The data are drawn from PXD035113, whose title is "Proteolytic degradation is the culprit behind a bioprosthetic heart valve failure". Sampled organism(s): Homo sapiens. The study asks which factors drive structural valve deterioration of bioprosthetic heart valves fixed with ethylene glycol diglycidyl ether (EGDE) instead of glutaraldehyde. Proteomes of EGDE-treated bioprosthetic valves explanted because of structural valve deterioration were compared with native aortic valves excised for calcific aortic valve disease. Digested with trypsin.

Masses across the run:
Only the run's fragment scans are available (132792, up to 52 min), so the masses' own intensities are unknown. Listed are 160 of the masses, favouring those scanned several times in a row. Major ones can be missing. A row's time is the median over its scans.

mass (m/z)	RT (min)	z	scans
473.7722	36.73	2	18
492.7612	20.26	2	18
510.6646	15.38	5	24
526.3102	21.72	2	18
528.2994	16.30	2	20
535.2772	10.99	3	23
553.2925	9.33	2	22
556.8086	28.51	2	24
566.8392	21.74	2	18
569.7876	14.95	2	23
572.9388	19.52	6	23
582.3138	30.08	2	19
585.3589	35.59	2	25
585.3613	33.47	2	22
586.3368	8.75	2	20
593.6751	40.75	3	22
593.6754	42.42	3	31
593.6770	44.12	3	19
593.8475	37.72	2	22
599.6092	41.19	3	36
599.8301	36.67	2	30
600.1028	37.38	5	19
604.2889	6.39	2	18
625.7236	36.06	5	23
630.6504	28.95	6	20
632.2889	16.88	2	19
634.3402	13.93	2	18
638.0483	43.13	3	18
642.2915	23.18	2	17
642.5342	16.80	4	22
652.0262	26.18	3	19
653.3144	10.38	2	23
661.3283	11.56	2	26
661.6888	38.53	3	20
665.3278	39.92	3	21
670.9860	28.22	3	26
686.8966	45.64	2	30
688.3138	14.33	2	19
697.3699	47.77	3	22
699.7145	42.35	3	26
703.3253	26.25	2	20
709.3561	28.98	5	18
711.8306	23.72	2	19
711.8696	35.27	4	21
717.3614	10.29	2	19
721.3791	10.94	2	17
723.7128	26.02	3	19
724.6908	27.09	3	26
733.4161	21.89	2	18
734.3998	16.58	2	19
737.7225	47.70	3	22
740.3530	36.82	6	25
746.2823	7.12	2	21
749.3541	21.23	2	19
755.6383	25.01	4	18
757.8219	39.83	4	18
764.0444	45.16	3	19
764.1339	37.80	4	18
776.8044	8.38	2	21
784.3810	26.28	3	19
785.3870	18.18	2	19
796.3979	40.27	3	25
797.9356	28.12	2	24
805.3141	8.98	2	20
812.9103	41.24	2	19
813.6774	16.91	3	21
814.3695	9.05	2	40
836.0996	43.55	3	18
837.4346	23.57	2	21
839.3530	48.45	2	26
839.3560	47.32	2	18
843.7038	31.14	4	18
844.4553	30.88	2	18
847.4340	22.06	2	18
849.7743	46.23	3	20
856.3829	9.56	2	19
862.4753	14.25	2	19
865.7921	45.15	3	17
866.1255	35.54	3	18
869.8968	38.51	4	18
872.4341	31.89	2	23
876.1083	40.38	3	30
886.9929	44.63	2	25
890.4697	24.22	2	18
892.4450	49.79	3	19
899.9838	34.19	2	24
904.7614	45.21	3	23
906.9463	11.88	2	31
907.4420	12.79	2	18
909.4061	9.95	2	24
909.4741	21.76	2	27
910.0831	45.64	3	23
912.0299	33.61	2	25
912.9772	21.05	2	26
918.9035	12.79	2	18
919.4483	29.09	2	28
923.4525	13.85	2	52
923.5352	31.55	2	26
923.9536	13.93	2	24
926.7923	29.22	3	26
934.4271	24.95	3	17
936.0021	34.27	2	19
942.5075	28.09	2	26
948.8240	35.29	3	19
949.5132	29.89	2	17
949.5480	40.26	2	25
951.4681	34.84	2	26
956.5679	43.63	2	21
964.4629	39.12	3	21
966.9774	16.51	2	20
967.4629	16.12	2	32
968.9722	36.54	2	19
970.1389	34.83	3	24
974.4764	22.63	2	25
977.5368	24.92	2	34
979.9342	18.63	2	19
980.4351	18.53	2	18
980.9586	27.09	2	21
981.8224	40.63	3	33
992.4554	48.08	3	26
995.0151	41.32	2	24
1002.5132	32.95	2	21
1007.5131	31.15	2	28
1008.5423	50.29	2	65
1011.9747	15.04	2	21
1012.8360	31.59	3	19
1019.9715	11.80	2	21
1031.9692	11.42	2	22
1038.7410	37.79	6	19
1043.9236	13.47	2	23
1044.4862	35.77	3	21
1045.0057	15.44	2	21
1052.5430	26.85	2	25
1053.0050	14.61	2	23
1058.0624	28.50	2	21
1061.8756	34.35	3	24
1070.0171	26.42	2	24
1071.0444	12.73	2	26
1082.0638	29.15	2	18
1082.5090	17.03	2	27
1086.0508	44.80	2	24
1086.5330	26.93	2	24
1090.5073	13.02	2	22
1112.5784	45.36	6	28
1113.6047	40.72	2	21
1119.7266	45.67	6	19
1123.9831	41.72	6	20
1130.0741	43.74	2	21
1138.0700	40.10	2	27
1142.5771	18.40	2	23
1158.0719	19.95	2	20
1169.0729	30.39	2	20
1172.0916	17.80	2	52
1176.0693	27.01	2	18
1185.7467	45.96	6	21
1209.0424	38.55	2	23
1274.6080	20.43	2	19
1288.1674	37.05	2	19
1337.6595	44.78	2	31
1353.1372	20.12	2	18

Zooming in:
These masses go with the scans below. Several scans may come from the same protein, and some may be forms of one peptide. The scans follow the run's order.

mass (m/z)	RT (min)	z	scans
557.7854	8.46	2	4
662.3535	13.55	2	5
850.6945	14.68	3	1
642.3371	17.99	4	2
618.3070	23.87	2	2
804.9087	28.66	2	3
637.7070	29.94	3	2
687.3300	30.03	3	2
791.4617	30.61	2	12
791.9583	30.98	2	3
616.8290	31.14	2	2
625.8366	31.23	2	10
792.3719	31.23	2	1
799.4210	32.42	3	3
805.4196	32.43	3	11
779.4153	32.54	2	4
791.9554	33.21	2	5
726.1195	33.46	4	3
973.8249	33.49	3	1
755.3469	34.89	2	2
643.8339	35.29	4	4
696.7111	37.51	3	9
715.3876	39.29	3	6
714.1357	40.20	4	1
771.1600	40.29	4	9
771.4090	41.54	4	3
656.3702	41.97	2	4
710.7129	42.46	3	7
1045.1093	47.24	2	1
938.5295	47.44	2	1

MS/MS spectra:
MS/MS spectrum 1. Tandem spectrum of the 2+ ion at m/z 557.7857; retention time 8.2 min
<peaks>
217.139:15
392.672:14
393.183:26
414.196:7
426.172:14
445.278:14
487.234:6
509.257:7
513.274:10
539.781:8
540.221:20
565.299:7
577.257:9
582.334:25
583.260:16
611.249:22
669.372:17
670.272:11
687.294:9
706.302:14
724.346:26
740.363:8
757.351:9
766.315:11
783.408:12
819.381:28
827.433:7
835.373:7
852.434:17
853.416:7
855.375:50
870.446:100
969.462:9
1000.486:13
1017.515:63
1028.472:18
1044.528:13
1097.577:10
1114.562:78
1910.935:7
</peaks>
Peptide call: PFSNSHNALK (0.99)
From: Creatine kinase B-type (CKB, P12277)
Annotated peaks: 870.45 is y8, 1114.56 is p, 1017.52 is y9, 855.38 is b8, 582.33 is y5, 852.43 is y8-H2O, 669.37 is y6, 426.17 is internal-SNSH, 445.28 is y4, 392.67 is b7++, 1000.49 is y9-NH3, 783.41 is y7, 766.32 is b7-H2O, 565.30 is y5-NH3, 853.42 is y8-NH3, 509.26 is y9++

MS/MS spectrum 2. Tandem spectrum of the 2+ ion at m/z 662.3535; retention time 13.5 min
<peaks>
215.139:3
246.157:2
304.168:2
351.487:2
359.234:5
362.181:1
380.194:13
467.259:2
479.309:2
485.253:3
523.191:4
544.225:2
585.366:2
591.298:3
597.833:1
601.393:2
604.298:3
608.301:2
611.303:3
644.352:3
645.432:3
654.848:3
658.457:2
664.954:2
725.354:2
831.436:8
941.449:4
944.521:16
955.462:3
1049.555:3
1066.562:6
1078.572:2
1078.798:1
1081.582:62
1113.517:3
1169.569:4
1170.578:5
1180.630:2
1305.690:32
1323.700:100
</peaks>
Peptide call: ELHLDNN[+0.9840]KLAR (0.50); else ELHLDN[+0.9840]NKLAR (0.40)
The fragments leave the site open.
From: Biglycan (BGN, P21810)
Annotated peaks (first sequence): 1323.70 is p, 1081.58 is y9, 944.52 is y8, 380.19 is b3, 831.44 is y7, 359.23 is y3, 215.14 is a2, 1078.57 is b9, 246.16 is y2, 608.30 is b5, 597.83 is y10++, 362.18 is b3-H2O

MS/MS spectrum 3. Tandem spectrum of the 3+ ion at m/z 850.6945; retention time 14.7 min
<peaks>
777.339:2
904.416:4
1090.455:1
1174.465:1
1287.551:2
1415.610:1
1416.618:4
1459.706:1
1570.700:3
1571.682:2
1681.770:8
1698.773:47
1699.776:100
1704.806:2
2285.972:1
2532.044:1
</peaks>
Peptide call: unassigned

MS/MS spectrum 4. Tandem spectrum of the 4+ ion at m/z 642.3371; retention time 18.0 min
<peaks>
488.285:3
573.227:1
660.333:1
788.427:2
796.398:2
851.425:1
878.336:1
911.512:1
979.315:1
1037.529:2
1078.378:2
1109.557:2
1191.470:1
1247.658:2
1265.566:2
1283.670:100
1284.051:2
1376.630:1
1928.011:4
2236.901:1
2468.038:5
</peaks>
Peptide call: unknown

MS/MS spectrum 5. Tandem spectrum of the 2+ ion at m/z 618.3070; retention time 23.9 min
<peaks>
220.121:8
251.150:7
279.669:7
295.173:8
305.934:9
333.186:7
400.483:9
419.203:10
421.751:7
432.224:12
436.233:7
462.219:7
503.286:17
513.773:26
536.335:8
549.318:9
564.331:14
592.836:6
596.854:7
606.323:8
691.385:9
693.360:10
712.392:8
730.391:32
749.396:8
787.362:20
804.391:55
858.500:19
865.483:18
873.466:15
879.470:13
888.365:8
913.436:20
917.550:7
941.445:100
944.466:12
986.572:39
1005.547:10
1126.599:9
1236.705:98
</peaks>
Peptide call: DDFKGLQHLY (0.99)
From: Biglycan (BGN, P21810)
Annotated peaks: 941.45 is b8, 804.39 is b7, 730.39 is y6, 787.36 is b7-NH3, 858.50 is y7, 503.29 is y8++, 432.22 is y3, 1005.55 is y8, 436.23 is internal-GLQH, 462.22 is b8-H2O++

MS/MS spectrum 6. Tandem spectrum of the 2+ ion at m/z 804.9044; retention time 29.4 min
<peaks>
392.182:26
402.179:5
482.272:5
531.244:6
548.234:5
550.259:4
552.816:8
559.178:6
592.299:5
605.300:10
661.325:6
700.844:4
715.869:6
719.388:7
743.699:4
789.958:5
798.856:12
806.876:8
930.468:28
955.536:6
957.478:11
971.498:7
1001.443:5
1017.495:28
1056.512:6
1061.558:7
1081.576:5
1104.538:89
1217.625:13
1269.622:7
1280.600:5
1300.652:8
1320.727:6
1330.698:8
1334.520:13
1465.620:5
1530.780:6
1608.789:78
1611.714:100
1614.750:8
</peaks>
Peptide call: YDLISSPDIHGTYK (0.90)
From: Pigment epithelium-derived factor (SERPINF1, P36955)
Annotated peaks: 1104.54 is y10, 1608.79 is p, 930.47 is y8, 1017.50 is y9, 392.18 is b3, 1217.63 is y11, 605.30 is y5, 1330.70 is y12, 661.33 is b6-H2O, 592.30 is b5

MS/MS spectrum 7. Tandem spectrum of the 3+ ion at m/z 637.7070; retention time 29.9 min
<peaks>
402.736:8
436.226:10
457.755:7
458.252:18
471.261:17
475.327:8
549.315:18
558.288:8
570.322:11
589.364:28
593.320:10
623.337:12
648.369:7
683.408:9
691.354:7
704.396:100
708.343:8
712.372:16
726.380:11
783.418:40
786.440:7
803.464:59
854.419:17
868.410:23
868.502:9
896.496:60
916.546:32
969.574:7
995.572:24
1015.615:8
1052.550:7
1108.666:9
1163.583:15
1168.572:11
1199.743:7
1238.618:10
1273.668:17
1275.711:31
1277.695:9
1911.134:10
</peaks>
Peptide call: GLQHLYALVLVN[+0.9840]NKISK (0.85); else GLQHLYALVLVNN[+0.9840]KISK (0.15)
The fragments leave the site open.
From: Biglycan (BGN, P21810)
Annotated peaks (first sequence): 704.40 is y6, 896.50 is b8, 803.46 is y7, 783.42 is b7, 916.55 is y8, 589.36 is y5, 995.57 is b9, 549.32 is b5, 712.37 is b6, 436.23 is b4, 1108.67 is b10, 868.50 is a8, 1015.62 is y9, 475.33 is y4, 1199.74 is y11, 786.44 is y7-NH3

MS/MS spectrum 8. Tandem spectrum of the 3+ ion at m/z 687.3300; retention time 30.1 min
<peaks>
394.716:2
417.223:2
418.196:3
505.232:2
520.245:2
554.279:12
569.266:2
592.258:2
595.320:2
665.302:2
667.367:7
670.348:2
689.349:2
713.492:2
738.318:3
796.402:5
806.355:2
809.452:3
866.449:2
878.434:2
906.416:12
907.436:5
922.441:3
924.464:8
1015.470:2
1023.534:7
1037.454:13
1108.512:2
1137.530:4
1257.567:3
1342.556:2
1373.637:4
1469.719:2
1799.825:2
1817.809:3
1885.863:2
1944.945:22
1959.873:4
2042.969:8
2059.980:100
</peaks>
Peptide call: DGFRDFPAMVQELHQGGR (0.99)
From: Lysosomal alpha-glucosidase (GAA, P10253)
Annotated peaks: 2059.98 is p, 1944.95 is y17, 1037.45 is b9, 906.42 is b8, 554.28 is y5, 924.46 is y8, 667.37 is y6, 1023.53 is y9, 907.44 is y8-NH3, 796.40 is y7, 1137.53 is y10-NH3, 738.32 is b6, 418.20 is b7++, 569.27 is y10-NH3++, 1469.72 is y13, 1885.86 is b17, 417.22 is y4

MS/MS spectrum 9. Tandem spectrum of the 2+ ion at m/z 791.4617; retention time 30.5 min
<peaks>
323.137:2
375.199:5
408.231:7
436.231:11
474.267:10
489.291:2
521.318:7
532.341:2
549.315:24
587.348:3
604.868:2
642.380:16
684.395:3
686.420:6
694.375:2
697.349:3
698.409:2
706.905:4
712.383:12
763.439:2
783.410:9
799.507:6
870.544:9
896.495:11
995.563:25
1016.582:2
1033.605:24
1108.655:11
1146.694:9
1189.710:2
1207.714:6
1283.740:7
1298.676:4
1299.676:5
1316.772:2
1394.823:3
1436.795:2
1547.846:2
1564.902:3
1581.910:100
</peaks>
Compared with scan 7, this peptide measures about 329.19 Da lighter. The peaks in common include scan 7's b4, b5, b6, b7, b8, b9 and b10. Shifted by that mass: that scan's y6 to 375.20 (y3 here), y7 to 474.27 (y4 here), y8 to 587.35 (y5 here), y9 to 686.42 (y6 here), y11 to 870.54 (y8 here).
Peptide call: GLQHLYALVLVNNK (0.99)
From: Biglycan (BGN, P21810)
Annotated peaks: 1581.91 is p, 995.56 is b9, 1033.61 is y9, 549.32 is b5, 642.38 is y11++, 712.38 is b6, 1108.66 is b10, 896.50 is b8, 436.23 is b4, 474.27 is y4, 783.41 is b7, 1146.69 is y10, 870.54 is y8, 521.32 is a5, 1283.74 is y11, 686.42 is y6, 799.51 is y7, 1207.71 is b11, 375.20 is y3, 587.35 is y5, 489.29 is b9-H2O++, 1016.58 is y9-NH3, 694.38 is b6-H2O, 1189.71 is b11-H2O

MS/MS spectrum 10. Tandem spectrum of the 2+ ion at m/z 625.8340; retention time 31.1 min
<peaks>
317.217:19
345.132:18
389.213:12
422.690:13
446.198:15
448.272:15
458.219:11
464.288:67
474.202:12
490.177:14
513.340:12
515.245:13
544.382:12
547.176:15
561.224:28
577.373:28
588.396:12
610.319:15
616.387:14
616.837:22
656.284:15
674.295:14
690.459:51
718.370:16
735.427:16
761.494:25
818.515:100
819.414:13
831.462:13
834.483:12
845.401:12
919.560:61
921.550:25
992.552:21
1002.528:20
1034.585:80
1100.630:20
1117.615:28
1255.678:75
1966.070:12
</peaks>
Peptide call: DTDTGALLFIGK (0.99)
From: Pigment epithelium-derived factor (SERPINF1, P36955)
Annotated peaks: 818.52 is y8, 1034.59 is y10, 464.29 is y4, 919.56 is y9, 690.46 is y6, 561.22 is b6, 577.37 is y5, 1117.62 is y11-H2O, 761.49 is y7, 616.84 is p-H2O++, 317.22 is y3, 656.28 is b7-H2O, 674.30 is b7, 490.18 is b5

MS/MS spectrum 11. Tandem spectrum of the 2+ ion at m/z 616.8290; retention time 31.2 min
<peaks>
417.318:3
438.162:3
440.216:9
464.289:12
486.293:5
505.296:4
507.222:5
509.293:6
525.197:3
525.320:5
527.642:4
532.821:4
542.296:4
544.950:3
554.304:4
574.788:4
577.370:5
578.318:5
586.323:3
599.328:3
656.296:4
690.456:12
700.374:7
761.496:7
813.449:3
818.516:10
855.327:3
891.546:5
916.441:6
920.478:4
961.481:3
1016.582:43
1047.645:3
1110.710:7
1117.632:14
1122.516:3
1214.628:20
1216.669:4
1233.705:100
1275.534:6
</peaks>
Peptide call: DTDT[-18.0106]GALLFIGK (0.45); else DTD[-18.0106]TGALLFIGK (0.40)
The fragments leave the site open.
From: Pigment epithelium-derived factor (SERPINF1, P36955)
Annotated peaks (first sequence): 1016.58 is y10, 1117.63 is y11, 690.46 is y6, 464.29 is y4, 818.52 is y8, 761.50 is y7, 916.44 is b9, 577.37 is y5, 656.30 is b7, 525.20 is b6-H2O

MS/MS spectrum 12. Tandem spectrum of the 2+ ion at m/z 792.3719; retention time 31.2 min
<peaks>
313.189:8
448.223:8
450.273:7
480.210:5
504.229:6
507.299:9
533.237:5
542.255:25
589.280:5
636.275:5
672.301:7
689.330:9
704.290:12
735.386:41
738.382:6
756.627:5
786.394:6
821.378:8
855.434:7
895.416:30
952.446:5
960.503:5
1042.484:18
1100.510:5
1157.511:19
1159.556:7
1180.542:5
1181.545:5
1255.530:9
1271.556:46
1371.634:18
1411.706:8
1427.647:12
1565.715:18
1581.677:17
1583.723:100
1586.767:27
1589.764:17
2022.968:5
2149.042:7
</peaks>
Peptide call: [+57.0215]-VGVNDFC[+57.0215]PMGFGVK (0.70)
From: Biglycan (BGN, P21810), if the peptide is right
Annotated peaks: 1271.56 is y11, 735.39 is y7, 895.42 is y8, 542.26 is b5, 1157.51 is y10, 1042.48 is y9, 1427.65 is y13, 507.30 is y5, 689.33 is b6, 313.19 is b3, 450.27 is y4, 672.30 is b6-NH3, 589.28 is internal-PMGFGV, 636.28 is y11++

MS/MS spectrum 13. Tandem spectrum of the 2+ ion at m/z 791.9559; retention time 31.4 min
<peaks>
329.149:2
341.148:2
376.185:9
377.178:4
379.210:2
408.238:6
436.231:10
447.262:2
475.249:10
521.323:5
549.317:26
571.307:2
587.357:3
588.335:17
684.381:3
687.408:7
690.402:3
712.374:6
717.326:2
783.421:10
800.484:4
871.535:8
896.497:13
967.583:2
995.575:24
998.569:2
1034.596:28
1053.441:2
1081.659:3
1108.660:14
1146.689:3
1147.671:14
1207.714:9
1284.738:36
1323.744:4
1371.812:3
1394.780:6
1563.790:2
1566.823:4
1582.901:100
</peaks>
Compared with scan 9, this peptide measures about 0.99 Da heavier. The peaks in common include scan 9's b4, b5, b6, b7, b8, b9, b10 and b11. Moved by the same mass: that scan's y3 to 376.19, y4 to 475.25, y5 to 588.34, y6 to 687.41, y7 to 800.48.
Peptide call: GLQHLYALVLVNN[+0.9840]K (0.85); else GLQHLYALVLVN[+0.9840]NK (0.15)
The fragments leave the site open.
From: Biglycan (BGN, P21810)
Annotated peaks (first sequence): 1582.90 is p, 1284.74 is y11, 1034.60 is y9, 549.32 is b5, 995.58 is b9, 588.34 is y5, 1147.67 is y10, 1108.66 is b10, 896.50 is b8, 475.25 is y4, 783.42 is b7, 436.23 is b4, 1207.71 is b11, 376.19 is y3, 871.54 is y8, 687.41 is y6, 712.37 is b6, 408.24 is a4, 521.32 is a5, 800.48 is y7, 684.38 is a6, 329.15 is internal-VNN[+0.9840], 571.31 is y5-NH3, 379.21 is internal-LQH, 447.26 is internal-YALV, 967.58 is a9

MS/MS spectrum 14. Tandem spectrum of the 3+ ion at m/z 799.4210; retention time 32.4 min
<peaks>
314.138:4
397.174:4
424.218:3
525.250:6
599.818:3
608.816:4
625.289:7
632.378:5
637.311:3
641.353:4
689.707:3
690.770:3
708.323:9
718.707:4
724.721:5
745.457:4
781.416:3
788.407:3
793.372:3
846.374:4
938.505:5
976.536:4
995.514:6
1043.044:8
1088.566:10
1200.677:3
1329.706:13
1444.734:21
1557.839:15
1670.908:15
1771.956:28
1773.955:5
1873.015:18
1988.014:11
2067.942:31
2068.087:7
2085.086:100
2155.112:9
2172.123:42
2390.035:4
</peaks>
Peptide call: [-18.0106]-EISPDTTLLDLQNNDISELRK (0.35)
From: Biglycan (BGN, P21810), if the peptide is right
Annotated peaks: 2085.09 is y18, 2172.12 is y19, 1771.96 is y15, 1444.73 is y12, 1873.02 is y16, 1557.84 is y13, 1670.91 is y14, 1329.71 is y11, 1988.01 is y17, 1088.57 is y9, 2155.11 is y19-NH3, 708.32 is b7-H2O, 1043.04 is y18++, 2068.09 is y18-NH3, 625.29 is b6, 632.38 is y5, 641.35 is internal-PDTTLL, 745.46 is y6, 608.82 is y10++, 599.82 is y10-H2O++

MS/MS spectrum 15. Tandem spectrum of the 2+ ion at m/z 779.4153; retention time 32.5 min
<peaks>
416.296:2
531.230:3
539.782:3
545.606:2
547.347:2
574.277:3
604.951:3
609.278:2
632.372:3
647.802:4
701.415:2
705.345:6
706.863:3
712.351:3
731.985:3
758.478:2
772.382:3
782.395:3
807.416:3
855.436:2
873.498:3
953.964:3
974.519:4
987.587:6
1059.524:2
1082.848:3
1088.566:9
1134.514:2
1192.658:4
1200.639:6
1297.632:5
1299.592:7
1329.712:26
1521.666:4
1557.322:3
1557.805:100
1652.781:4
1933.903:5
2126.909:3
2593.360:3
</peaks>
Peptide call: LDLQNNDISELRK (0.80)
From: Biglycan (BGN, P21810), if the peptide is right
Annotated peaks: 1329.71 is y11, 1088.57 is y9, 974.52 is y8, 632.37 is y5, 416.30 is y3

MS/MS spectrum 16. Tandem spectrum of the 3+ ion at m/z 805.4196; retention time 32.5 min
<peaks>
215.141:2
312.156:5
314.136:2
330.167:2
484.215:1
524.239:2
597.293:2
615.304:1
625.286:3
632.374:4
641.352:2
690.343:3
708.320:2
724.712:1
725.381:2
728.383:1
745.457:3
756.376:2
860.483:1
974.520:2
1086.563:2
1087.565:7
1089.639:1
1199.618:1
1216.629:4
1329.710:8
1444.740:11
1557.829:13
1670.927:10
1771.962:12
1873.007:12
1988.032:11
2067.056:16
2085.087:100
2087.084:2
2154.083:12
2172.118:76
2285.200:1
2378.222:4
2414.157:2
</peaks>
Peptide call: EISPDTTLLDLQNNDISELRK (0.99)
From: Biglycan (BGN, P21810)
Annotated peaks: 2085.09 is y18, 2172.12 is y19, 1557.83 is y13, 1771.96 is y15, 1873.01 is y16, 1444.74 is y12, 1988.03 is y17, 1329.71 is y11, 312.16 is b3-H2O, 1216.63 is y10, 632.37 is y5, 745.46 is y6, 625.29 is b6-H2O, 1086.56 is y19++, 330.17 is b3, 641.35 is internal-PDTTLL, 215.14 is a2, 314.14 is internal-PDT, 524.24 is b5-H2O, 974.52 is y8, 2285.20 is y20, 724.71 is y19+++, 860.48 is y7

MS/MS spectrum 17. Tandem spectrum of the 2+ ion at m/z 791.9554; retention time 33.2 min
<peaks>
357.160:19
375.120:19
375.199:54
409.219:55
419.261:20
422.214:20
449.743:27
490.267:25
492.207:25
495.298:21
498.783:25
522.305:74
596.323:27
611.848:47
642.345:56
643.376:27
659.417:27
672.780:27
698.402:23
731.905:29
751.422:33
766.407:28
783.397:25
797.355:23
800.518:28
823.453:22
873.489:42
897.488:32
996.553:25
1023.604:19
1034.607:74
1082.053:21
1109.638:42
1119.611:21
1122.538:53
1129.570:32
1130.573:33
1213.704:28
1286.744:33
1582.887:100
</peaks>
Peptide call: no peptide assigned

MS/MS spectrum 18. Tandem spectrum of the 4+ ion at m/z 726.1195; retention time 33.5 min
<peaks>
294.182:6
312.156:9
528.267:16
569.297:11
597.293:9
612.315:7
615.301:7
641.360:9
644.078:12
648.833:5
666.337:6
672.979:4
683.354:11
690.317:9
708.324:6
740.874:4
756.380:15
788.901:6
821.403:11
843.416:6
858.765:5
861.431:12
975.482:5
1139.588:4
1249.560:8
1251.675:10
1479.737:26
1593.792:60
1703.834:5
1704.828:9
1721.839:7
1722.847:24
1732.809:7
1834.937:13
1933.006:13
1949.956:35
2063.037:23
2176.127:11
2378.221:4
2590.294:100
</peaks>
Peptide call: EIS[-18.0106]PDTTLLDLQNNDISELRKDDFK (0.25); else E[-18.0106]ISPDTTLLDLQNNDISELRKDDFK (0.20); else EISPD[-18.0106]TTLLDLQNNDISELRKDDFK (0.15); else EISPDT[-18.0106]TLLDLQNNDISELRKDDFK (0.15)
The fragments leave the site open.
From: Biglycan (BGN, P21810), if the peptide is right
Annotated peaks (first sequence): 2590.29 is y22, 1593.79 is y13, 1949.96 is y16, 1479.74 is y12, 2063.04 is y17, 528.27 is internal-PDTTL, 1834.94 is y15, 861.43 is y14++, 2176.13 is y18, 821.40 is b8-H2O, 569.30 is y9++, 683.35 is y11++, 312.16 is b3, 1704.83 is y14-NH3, 1721.84 is y14, 612.32 is y15+++, 708.32 is b7-H2O, 294.18 is y2, 975.48 is y16++, 1703.83 is y14-H2O, 2378.22 is b21

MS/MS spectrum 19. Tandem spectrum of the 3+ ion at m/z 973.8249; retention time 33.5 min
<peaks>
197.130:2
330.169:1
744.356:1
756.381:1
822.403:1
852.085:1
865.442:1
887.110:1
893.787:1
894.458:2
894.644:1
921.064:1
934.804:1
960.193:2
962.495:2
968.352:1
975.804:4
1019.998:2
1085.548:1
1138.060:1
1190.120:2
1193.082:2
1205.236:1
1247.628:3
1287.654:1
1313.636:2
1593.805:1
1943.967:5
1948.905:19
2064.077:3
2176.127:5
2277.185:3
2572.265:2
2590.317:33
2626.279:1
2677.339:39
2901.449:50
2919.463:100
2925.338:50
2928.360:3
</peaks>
Relative to scan 16, the neutral mass is about 505.22 Da heavier. Shared peaks include that scan's b3. Shifted by that mass: that scan's y15 to 2277.19 (y19 here), y18 to 2590.32 (y22 here), y19 to 2677.34 (y23 here).
Peptide call: EISPDTTLLDLQNNDISELRKDDFK (0.90)
From: Biglycan (BGN, P21810)
Annotated peaks: 2919.46 is p, 2677.34 is y23, 2590.32 is y22, 2176.13 is y18, 2277.19 is y19, 1247.63 is b22-NH3++, 2572.27 is y22-H2O, 1190.12 is b21-NH3++, 1313.64 is b23++, 1593.81 is y13, 2626.28 is b23, 744.36 is b7, 1085.55 is b10, 330.17 is b3

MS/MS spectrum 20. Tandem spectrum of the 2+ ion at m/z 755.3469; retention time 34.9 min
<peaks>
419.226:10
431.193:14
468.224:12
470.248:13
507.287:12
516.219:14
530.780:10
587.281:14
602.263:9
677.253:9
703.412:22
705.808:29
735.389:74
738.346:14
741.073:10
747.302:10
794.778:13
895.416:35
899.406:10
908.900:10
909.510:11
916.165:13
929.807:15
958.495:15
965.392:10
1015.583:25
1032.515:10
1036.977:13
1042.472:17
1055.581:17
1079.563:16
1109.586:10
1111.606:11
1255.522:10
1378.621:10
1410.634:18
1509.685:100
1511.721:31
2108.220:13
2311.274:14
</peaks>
Peptide call: VGVN[-17.0265]DFC[+57.0215]PMGFGVK (0.35)
From: Biglycan (BGN, P21810), if the peptide is right
Annotated peaks: 1509.69 is p, 735.39 is y7, 895.42 is y8, 705.81 is y13++, 1410.63 is y13, 1042.47 is y9, 507.29 is y5

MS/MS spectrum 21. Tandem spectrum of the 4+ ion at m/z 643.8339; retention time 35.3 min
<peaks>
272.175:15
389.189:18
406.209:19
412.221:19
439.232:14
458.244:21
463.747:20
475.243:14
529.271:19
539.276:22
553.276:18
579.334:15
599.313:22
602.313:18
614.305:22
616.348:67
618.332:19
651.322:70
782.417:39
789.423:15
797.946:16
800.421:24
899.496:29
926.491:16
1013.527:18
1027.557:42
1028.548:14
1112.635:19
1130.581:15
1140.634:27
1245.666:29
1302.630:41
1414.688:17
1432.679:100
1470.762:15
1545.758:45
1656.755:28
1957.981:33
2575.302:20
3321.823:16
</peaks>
Peptide call: KYNPIPSVQLMGNGFHFLAGEPR (0.99)
From: Complement component C6 (C6, P13671)
Annotated peaks: 1432.68 is y13, 651.32 is y12++, 616.35 is b5, 1545.76 is y14, 1027.56 is b9, 782.42 is b7-H2O, 899.50 is b8, 1140.63 is b10, 800.42 is b7, 599.31 is b5-NH3, 614.31 is y11-NH3++, 458.24 is y4, 463.75 is y8++, 412.22 is internal-PSVQ, 406.21 is b3, 529.27 is y5, 389.19 is b3-NH3, 1013.53 is b18-H2O++, 1414.69 is y13-H2O, 926.49 is y8, 789.42 is y7, 1130.58 is y10, 272.18 is y2

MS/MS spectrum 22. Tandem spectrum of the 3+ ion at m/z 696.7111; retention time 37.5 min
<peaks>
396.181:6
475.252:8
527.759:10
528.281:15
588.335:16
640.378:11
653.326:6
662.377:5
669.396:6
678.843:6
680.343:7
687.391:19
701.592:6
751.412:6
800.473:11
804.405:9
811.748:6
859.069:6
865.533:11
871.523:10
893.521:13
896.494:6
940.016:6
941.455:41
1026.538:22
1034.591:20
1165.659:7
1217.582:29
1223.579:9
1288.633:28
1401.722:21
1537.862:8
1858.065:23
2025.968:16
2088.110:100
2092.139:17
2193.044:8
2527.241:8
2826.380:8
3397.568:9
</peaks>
Against scan 13, this peptide measures about 505.21 Da heavier. Shared peaks include that scan's y4, y5, y7, y8 and y9. Shifted by that mass: that scan's b4 to 941.46 (b8 here), b6 to 1217.58 (b10 here), b7 to 1288.63 (b11 here), b8 to 1401.72 (b12 here).
Peptide call: DDFKGLQHLYALVLVNN[+0.9840]K (0.55); else DDFKGLQHLYALVLVN[+0.9840]NK (0.35)
The fragments leave the site open.
From: Biglycan (BGN, P21810)
Annotated peaks (first sequence): 2088.11 is p, 941.46 is b8, 1217.58 is b10, 1288.63 is b11, 1858.07 is y16, 1401.72 is b12, 1034.59 is y9, 687.39 is y6, 588.34 is y5, 800.47 is y7, 871.52 is y8, 527.76 is b9++, 475.25 is y4

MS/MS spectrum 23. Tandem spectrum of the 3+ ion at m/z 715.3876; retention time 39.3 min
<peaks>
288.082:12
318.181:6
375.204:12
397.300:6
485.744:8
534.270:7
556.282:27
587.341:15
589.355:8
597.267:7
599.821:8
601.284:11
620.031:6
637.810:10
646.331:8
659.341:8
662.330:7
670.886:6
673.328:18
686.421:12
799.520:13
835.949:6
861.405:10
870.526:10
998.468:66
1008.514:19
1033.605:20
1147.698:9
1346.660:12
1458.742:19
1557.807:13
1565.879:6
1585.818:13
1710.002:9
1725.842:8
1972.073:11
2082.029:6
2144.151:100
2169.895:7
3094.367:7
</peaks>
Compared with scan 9, this peptide measures about 562.23 Da heavier. The peaks in common include scan 9's y3, y5, y6, y8 and y9. Moved by the same mass: that scan's b4 to 998.47 (b8 here), b8 to 1458.74 (b12 here), b9 to 1557.81 (b13 here).
Peptide call: [+57.0215]-DDFKGLQHLYALVLVNNK (0.70); else DD[+57.0215]FKGLQHLYALVLVNNK (0.10); else D[+57.0215]DFKGLQHLYALVLVNNK (0.10)
The fragments leave the site open.
From: Biglycan (BGN, P21810)
Annotated peaks (first sequence): 2144.15 is p, 998.47 is b8, 556.28 is b9++, 1033.61 is y9, 1458.74 is b12, 673.33 is b11++, 587.34 is y5, 1557.81 is b13, 375.20 is y3, 288.08 is b2, 686.42 is y6, 1972.07 is y17, 870.53 is y8, 637.81 is b10++, 861.41 is b7, 1710.00 is y15, 835.95 is b14++

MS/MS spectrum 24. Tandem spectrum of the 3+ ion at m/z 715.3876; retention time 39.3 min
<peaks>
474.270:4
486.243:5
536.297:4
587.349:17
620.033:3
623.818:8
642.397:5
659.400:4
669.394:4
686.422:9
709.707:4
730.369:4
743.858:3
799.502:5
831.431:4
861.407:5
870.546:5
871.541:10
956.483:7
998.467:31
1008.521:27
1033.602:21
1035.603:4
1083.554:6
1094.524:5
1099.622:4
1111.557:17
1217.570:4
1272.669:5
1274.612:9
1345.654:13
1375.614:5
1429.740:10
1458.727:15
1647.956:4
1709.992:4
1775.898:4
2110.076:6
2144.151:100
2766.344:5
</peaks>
Compared with scan 9, this peptide measures about 562.23 Da heavier. Recurring here: that scan's y4, y5, y6, y7, y8 and y9. Moved by the same mass: scan 9's b4 to 998.47 (b8 here), b5 to 1111.56 (b9 here), b6 to 1274.61 (b10 here), b7 to 1345.65 (b11 here), b8 to 1458.73 (b12 here).
Peptide call: [+57.0215]-DDFKGLQHLYALVLVNNK (0.50); else DDFK[+57.0215]GLQHLYALVLVNNK (0.05); else DD[+57.0215]FKGLQHLYALVLVNNK (0.05); else D[+57.0215]DFKGLQHLYALVLVNNK (0.05)
The fragments leave the site open.
From: Biglycan (BGN, P21810), if the peptide is right
Annotated peaks (first sequence): 2144.15 is p, 998.47 is b8, 1033.60 is y9, 587.35 is y5, 1111.56 is b9, 1458.73 is b12, 1345.65 is b11, 1274.61 is b10, 686.42 is y6, 1083.55 is a9, 1094.52 is b9-NH3, 799.50 is y7, 870.55 is y8, 861.41 is b7, 1709.99 is y15, 709.71 is p-NH3+++, 474.27 is y4, 669.39 is y6-NH3

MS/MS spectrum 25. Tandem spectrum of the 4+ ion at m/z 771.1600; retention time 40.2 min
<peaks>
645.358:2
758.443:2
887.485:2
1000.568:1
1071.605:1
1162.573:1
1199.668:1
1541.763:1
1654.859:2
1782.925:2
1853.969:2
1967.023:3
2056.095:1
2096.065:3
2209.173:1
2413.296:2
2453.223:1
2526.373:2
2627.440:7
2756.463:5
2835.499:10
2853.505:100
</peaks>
Peptide call: DLPETLNELHLDHNKIQAIELEDLLR (0.90)
From: Biglycan (BGN, P21810)
Annotated peaks: 2853.51 is y24, 2835.50 is y24-H2O, 2627.44 is y22, 2756.46 is y23, 2413.30 is y20, 887.49 is y7, 758.44 is y6, 2526.37 is y21, 645.36 is y5, 1000.57 is y8, 1199.67 is y10, 1162.57 is b10, 1071.61 is y9

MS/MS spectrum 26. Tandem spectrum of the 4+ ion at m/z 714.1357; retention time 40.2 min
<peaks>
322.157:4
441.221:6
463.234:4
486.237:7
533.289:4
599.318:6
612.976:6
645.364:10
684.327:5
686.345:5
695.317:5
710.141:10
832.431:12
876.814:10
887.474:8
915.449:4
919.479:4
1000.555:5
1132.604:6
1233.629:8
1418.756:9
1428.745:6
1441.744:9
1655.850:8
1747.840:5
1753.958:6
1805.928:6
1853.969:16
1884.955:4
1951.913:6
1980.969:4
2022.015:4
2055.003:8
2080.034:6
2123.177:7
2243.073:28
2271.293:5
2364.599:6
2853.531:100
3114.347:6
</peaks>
Peptide call: PETLNELHLDHNKIQAIELEDLLR (0.40)
From: Biglycan (BGN, P21810), if the peptide is right
Annotated peaks: 1853.97 is b16, 645.36 is y5, 887.47 is y7, 1000.56 is y8, 684.33 is b6, 919.48 is y23+++

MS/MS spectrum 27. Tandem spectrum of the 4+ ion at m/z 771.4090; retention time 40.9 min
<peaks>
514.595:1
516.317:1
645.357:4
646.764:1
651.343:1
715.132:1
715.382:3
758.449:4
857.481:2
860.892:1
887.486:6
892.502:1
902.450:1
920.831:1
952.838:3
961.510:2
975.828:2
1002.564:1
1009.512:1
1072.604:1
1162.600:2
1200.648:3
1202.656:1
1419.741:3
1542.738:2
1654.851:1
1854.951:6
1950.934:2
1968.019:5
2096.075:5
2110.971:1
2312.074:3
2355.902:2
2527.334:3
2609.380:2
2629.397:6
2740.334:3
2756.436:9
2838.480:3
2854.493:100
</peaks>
Peptide call: DLPETLNELHLDHNKIQAIELEDLLR via the M+1 peak (0.25); else DLPETLNELHLDHNKIQ[+0.9840]AIELEDLLR (0.25)
Deamidation and a 13C precursor both add about 1 Da.
From: Biglycan (BGN, P21810), if the peptide is right
Annotated peaks (first sequence): 2756.44 is y23, 887.49 is y7, 645.36 is y5, 758.45 is y6, 2609.38 is y22-H2O, 1162.60 is b20++, 651.34 is b6-H2O, 516.32 is y4

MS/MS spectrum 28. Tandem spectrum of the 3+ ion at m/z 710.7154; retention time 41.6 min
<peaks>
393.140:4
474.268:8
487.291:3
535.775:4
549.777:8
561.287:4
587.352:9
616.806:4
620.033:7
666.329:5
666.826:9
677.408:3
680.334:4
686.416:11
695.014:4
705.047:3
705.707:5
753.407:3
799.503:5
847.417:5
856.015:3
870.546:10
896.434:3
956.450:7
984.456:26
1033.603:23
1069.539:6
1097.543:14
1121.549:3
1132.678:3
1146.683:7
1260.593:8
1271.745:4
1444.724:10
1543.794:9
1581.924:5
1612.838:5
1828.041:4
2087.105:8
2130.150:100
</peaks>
Peptide call: [+43.0058]-DDFKGLQHLYALVLVNNK (0.35)
From: Biglycan (BGN, P21810), if the peptide is right
Annotated peaks: 2130.15 is p, 984.46 is b8, 1033.60 is y9, 1097.54 is b9, 686.42 is y6, 870.55 is y8, 1444.72 is b12, 1543.79 is b13, 587.35 is y5, 1260.59 is b10, 474.27 is y4, 1146.68 is y10, 1069.54 is a9, 666.33 is b11++, 799.50 is y7, 1581.92 is y14, 393.14 is a3, 705.05 is p-NH3+++

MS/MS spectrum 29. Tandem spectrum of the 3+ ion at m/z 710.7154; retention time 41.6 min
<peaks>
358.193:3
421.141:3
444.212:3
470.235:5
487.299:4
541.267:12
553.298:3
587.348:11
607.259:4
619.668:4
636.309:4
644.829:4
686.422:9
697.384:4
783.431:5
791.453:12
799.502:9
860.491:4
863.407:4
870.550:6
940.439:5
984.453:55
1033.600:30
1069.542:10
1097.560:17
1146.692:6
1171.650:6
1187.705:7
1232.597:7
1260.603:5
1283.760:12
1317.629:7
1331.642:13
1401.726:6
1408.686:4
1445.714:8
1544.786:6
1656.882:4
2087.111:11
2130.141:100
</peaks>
Against scan 9, the neutral mass is about 548.22 Da heavier. Shared peaks include scan 9's y5, y6, y7, y8, y9, y10 and y11. Shifted by that mass: that scan's b4 to 984.45 (b8 here), b6 to 1260.60 (b10 here), b7 to 1331.64 (b11 here), b10 to 1656.88 (b14 here).
Peptide call: [+43.0058]-DDFKGLQHLYALVLVNNK (0.80)
From: Biglycan (BGN, P21810), if the peptide is right
Annotated peaks: 2130.14 is p, 984.45 is b8, 1033.60 is y9, 1331.64 is b11, 1283.76 is y11, 791.45 is y14++, 587.35 is y5, 799.50 is y7, 686.42 is y6, 1146.69 is y10, 870.55 is y8, 1260.60 is b10, 1656.88 is b14, 421.14 is b3

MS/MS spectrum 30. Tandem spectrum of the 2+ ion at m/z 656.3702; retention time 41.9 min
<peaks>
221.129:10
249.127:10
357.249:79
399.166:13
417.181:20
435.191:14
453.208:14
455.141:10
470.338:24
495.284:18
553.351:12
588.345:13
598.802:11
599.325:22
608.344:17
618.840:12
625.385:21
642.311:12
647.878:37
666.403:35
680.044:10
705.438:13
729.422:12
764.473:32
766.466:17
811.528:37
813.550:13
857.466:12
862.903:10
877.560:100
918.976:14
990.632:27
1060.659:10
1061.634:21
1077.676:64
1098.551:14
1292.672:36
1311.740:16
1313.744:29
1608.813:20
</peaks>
Peptide call: SM[+15.9949]SIIFFLPLK (0.99)
From: Pigment epithelium-derived factor (SERPINF1, P36955)
Annotated peaks: 877.56 is y7, 357.25 is y3, 1077.68 is y9, 764.47 is y6, 990.63 is y8, 470.34 is y4, 417.18 is b4-H2O, 1311.74 is p, 435.19 is b4, 1060.66 is y9-NH3

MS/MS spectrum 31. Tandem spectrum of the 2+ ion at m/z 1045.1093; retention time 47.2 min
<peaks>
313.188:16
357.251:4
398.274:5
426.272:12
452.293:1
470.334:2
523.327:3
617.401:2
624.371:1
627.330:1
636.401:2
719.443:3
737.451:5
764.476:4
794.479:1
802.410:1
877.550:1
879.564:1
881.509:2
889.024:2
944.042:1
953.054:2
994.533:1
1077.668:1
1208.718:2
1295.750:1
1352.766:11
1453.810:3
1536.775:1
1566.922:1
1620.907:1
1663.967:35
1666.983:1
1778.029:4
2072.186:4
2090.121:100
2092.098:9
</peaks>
Relative to scan 30, this peptide measures about 777.48 Da heavier. Shared peaks include scan 30's y3, y4, y6, y7 and y9.
Peptide call: IAQLPLTGSMSIIFFLPLK (0.99)
From: Pigment epithelium-derived factor (SERPINF1, P36955)
Annotated peaks: 1663.97 is y15, 313.19 is b3, 426.27 is b4, 1352.77 is y12, 737.45 is b7, 398.27 is a4, 764.48 is y6, 357.25 is y3, 523.33 is b5, 1453.81 is y13, 719.44 is b7-H2O, 636.40 is b6, 889.02 is y16++, 617.40 is y5, 1208.72 is y10, 470.33 is y4, 881.51 is b9, 953.05 is y17++, 1566.92 is y14, 877.55 is y7, 944.04 is y17-H2O++, 794.48 is b8, 1295.75 is y11, 994.53 is b10-H2O, 1077.67 is y9

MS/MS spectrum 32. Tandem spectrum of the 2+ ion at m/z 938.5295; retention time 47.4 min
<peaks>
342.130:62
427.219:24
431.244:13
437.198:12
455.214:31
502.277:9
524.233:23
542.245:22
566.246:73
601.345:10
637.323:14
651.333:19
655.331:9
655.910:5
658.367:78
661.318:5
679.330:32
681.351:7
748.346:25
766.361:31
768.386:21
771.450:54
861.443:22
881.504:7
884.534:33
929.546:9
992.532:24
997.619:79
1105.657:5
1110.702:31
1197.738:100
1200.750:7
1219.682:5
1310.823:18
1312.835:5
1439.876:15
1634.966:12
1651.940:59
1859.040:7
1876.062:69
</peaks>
Peptide call: [-18.0106]-EIPDEISILLLGVAHFK (0.75)
From: Pigment epithelium-derived factor (SERPINF1, P36955), if the peptide is right
Annotated peaks: 1197.74 is y11, 997.62 is y9, 658.37 is y6, 566.25 is b5, 1876.06 is p, 342.13 is internal-PDE, 1651.94 is y15, 771.45 is y7, 884.53 is y8, 679.33 is b6, 766.36 is b7, 455.21 is internal-IPDE, 1110.70 is y10, 748.35 is b7-H2O, 992.53 is b9, 542.25 is internal-PDEIS, 861.44 is b8-H2O, 651.33 is a6, 1310.82 is y12, 431.24 is y3, 437.20 is b4, 601.35 is y5, 655.33 is internal-PDEISI, 502.28 is y4, 655.91 is y12++, 661.32 is b6-H2O

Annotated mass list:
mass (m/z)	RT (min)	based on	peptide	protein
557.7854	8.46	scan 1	PFSNSHNALK	CKB
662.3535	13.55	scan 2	ELHLDNN[+0.9840]KLAR (site uncertain)	BGN
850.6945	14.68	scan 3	unassigned	-
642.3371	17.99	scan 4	unassigned	-
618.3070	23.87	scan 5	DDFKGLQHLY	BGN
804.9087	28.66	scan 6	YDLISSPDIHGTYK	SERPINF1
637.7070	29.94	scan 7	GLQHLYALVLVN[+0.9840]NKISK (site uncertain)	BGN
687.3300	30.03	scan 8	DGFRDFPAMVQELHQGGR	GAA
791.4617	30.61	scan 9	GLQHLYALVLVNNK	BGN
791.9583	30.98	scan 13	GLQHLYALVLVNN[+0.9840]K (site uncertain)	BGN
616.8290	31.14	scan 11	DTDT[-18.0106]GALLFIGK (site uncertain)	SERPINF1
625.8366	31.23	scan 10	DTDTGALLFIGK	SERPINF1
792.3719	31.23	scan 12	[+57.0215]-VGVNDFC[+57.0215]PMGFGVK (uncertain)	BGN, if the peptide is right
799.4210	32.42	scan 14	[-18.0106]-EISPDTTLLDLQNNDISELRK (only a guess)	BGN, if the peptide is right
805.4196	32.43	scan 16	EISPDTTLLDLQNNDISELRK	BGN
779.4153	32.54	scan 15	LDLQNNDISELRK (uncertain)	BGN, if the peptide is right
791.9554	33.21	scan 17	unassigned	-
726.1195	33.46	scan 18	EIS[-18.0106]PDTTLLDLQNNDISELRKDDFK (only a guess)	BGN, if the peptide is right
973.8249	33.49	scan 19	EISPDTTLLDLQNNDISELRKDDFK	BGN
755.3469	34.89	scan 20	VGVN[-17.0265]DFC[+57.0215]PMGFGVK (only a guess)	BGN, if the peptide is right
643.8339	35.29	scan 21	KYNPIPSVQLMGNGFHFLAGEPR	C6
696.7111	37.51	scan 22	DDFKGLQHLYALVLVNN[+0.9840]K (site uncertain)	BGN
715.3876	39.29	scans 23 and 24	[+57.0215]-DDFKGLQHLYALVLVNNK (site uncertain)	BGN
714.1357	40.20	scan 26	PETLNELHLDHNKIQAIELEDLLR (only a guess)	BGN, if the peptide is right
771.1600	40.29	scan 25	DLPETLNELHLDHNKIQAIELEDLLR	BGN
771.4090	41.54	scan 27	DLPETLNELHLDHNKIQAIELEDLLR via the M+1 peak (only a guess)	BGN, if the peptide is right
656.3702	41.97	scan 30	SM[+15.9949]SIIFFLPLK	SERPINF1
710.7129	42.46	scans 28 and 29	[+43.0058]-DDFKGLQHLYALVLVNNK (uncertain)	BGN, if the peptide is right
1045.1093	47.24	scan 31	IAQLPLTGSMSIIFFLPLK	SERPINF1
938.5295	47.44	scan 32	[-18.0106]-EIPDEISILLLGVAHFK (uncertain)	SERPINF1, if the peptide is right

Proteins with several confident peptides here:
- Scans 2, 5, 7, 9, 13, 16, 19, 22, 23 and 25: 8 peptides of Biglycan (BGN, P21810). These scans cover residues 87-128, 226-251 and 281-291 of its 368 residues. Scans 12, 14, 15, 18, 20, 24, 26, 27, 28 and 29 may belong here too.
- Scans 6, 10, 11, 30 and 31: 4 peptides of Pigment epithelium-derived factor (SERPINF1, P36955). These scans cover residues 110-123, 263-281 and 400-411 of its 418 residues. Scan 32 may belong here too.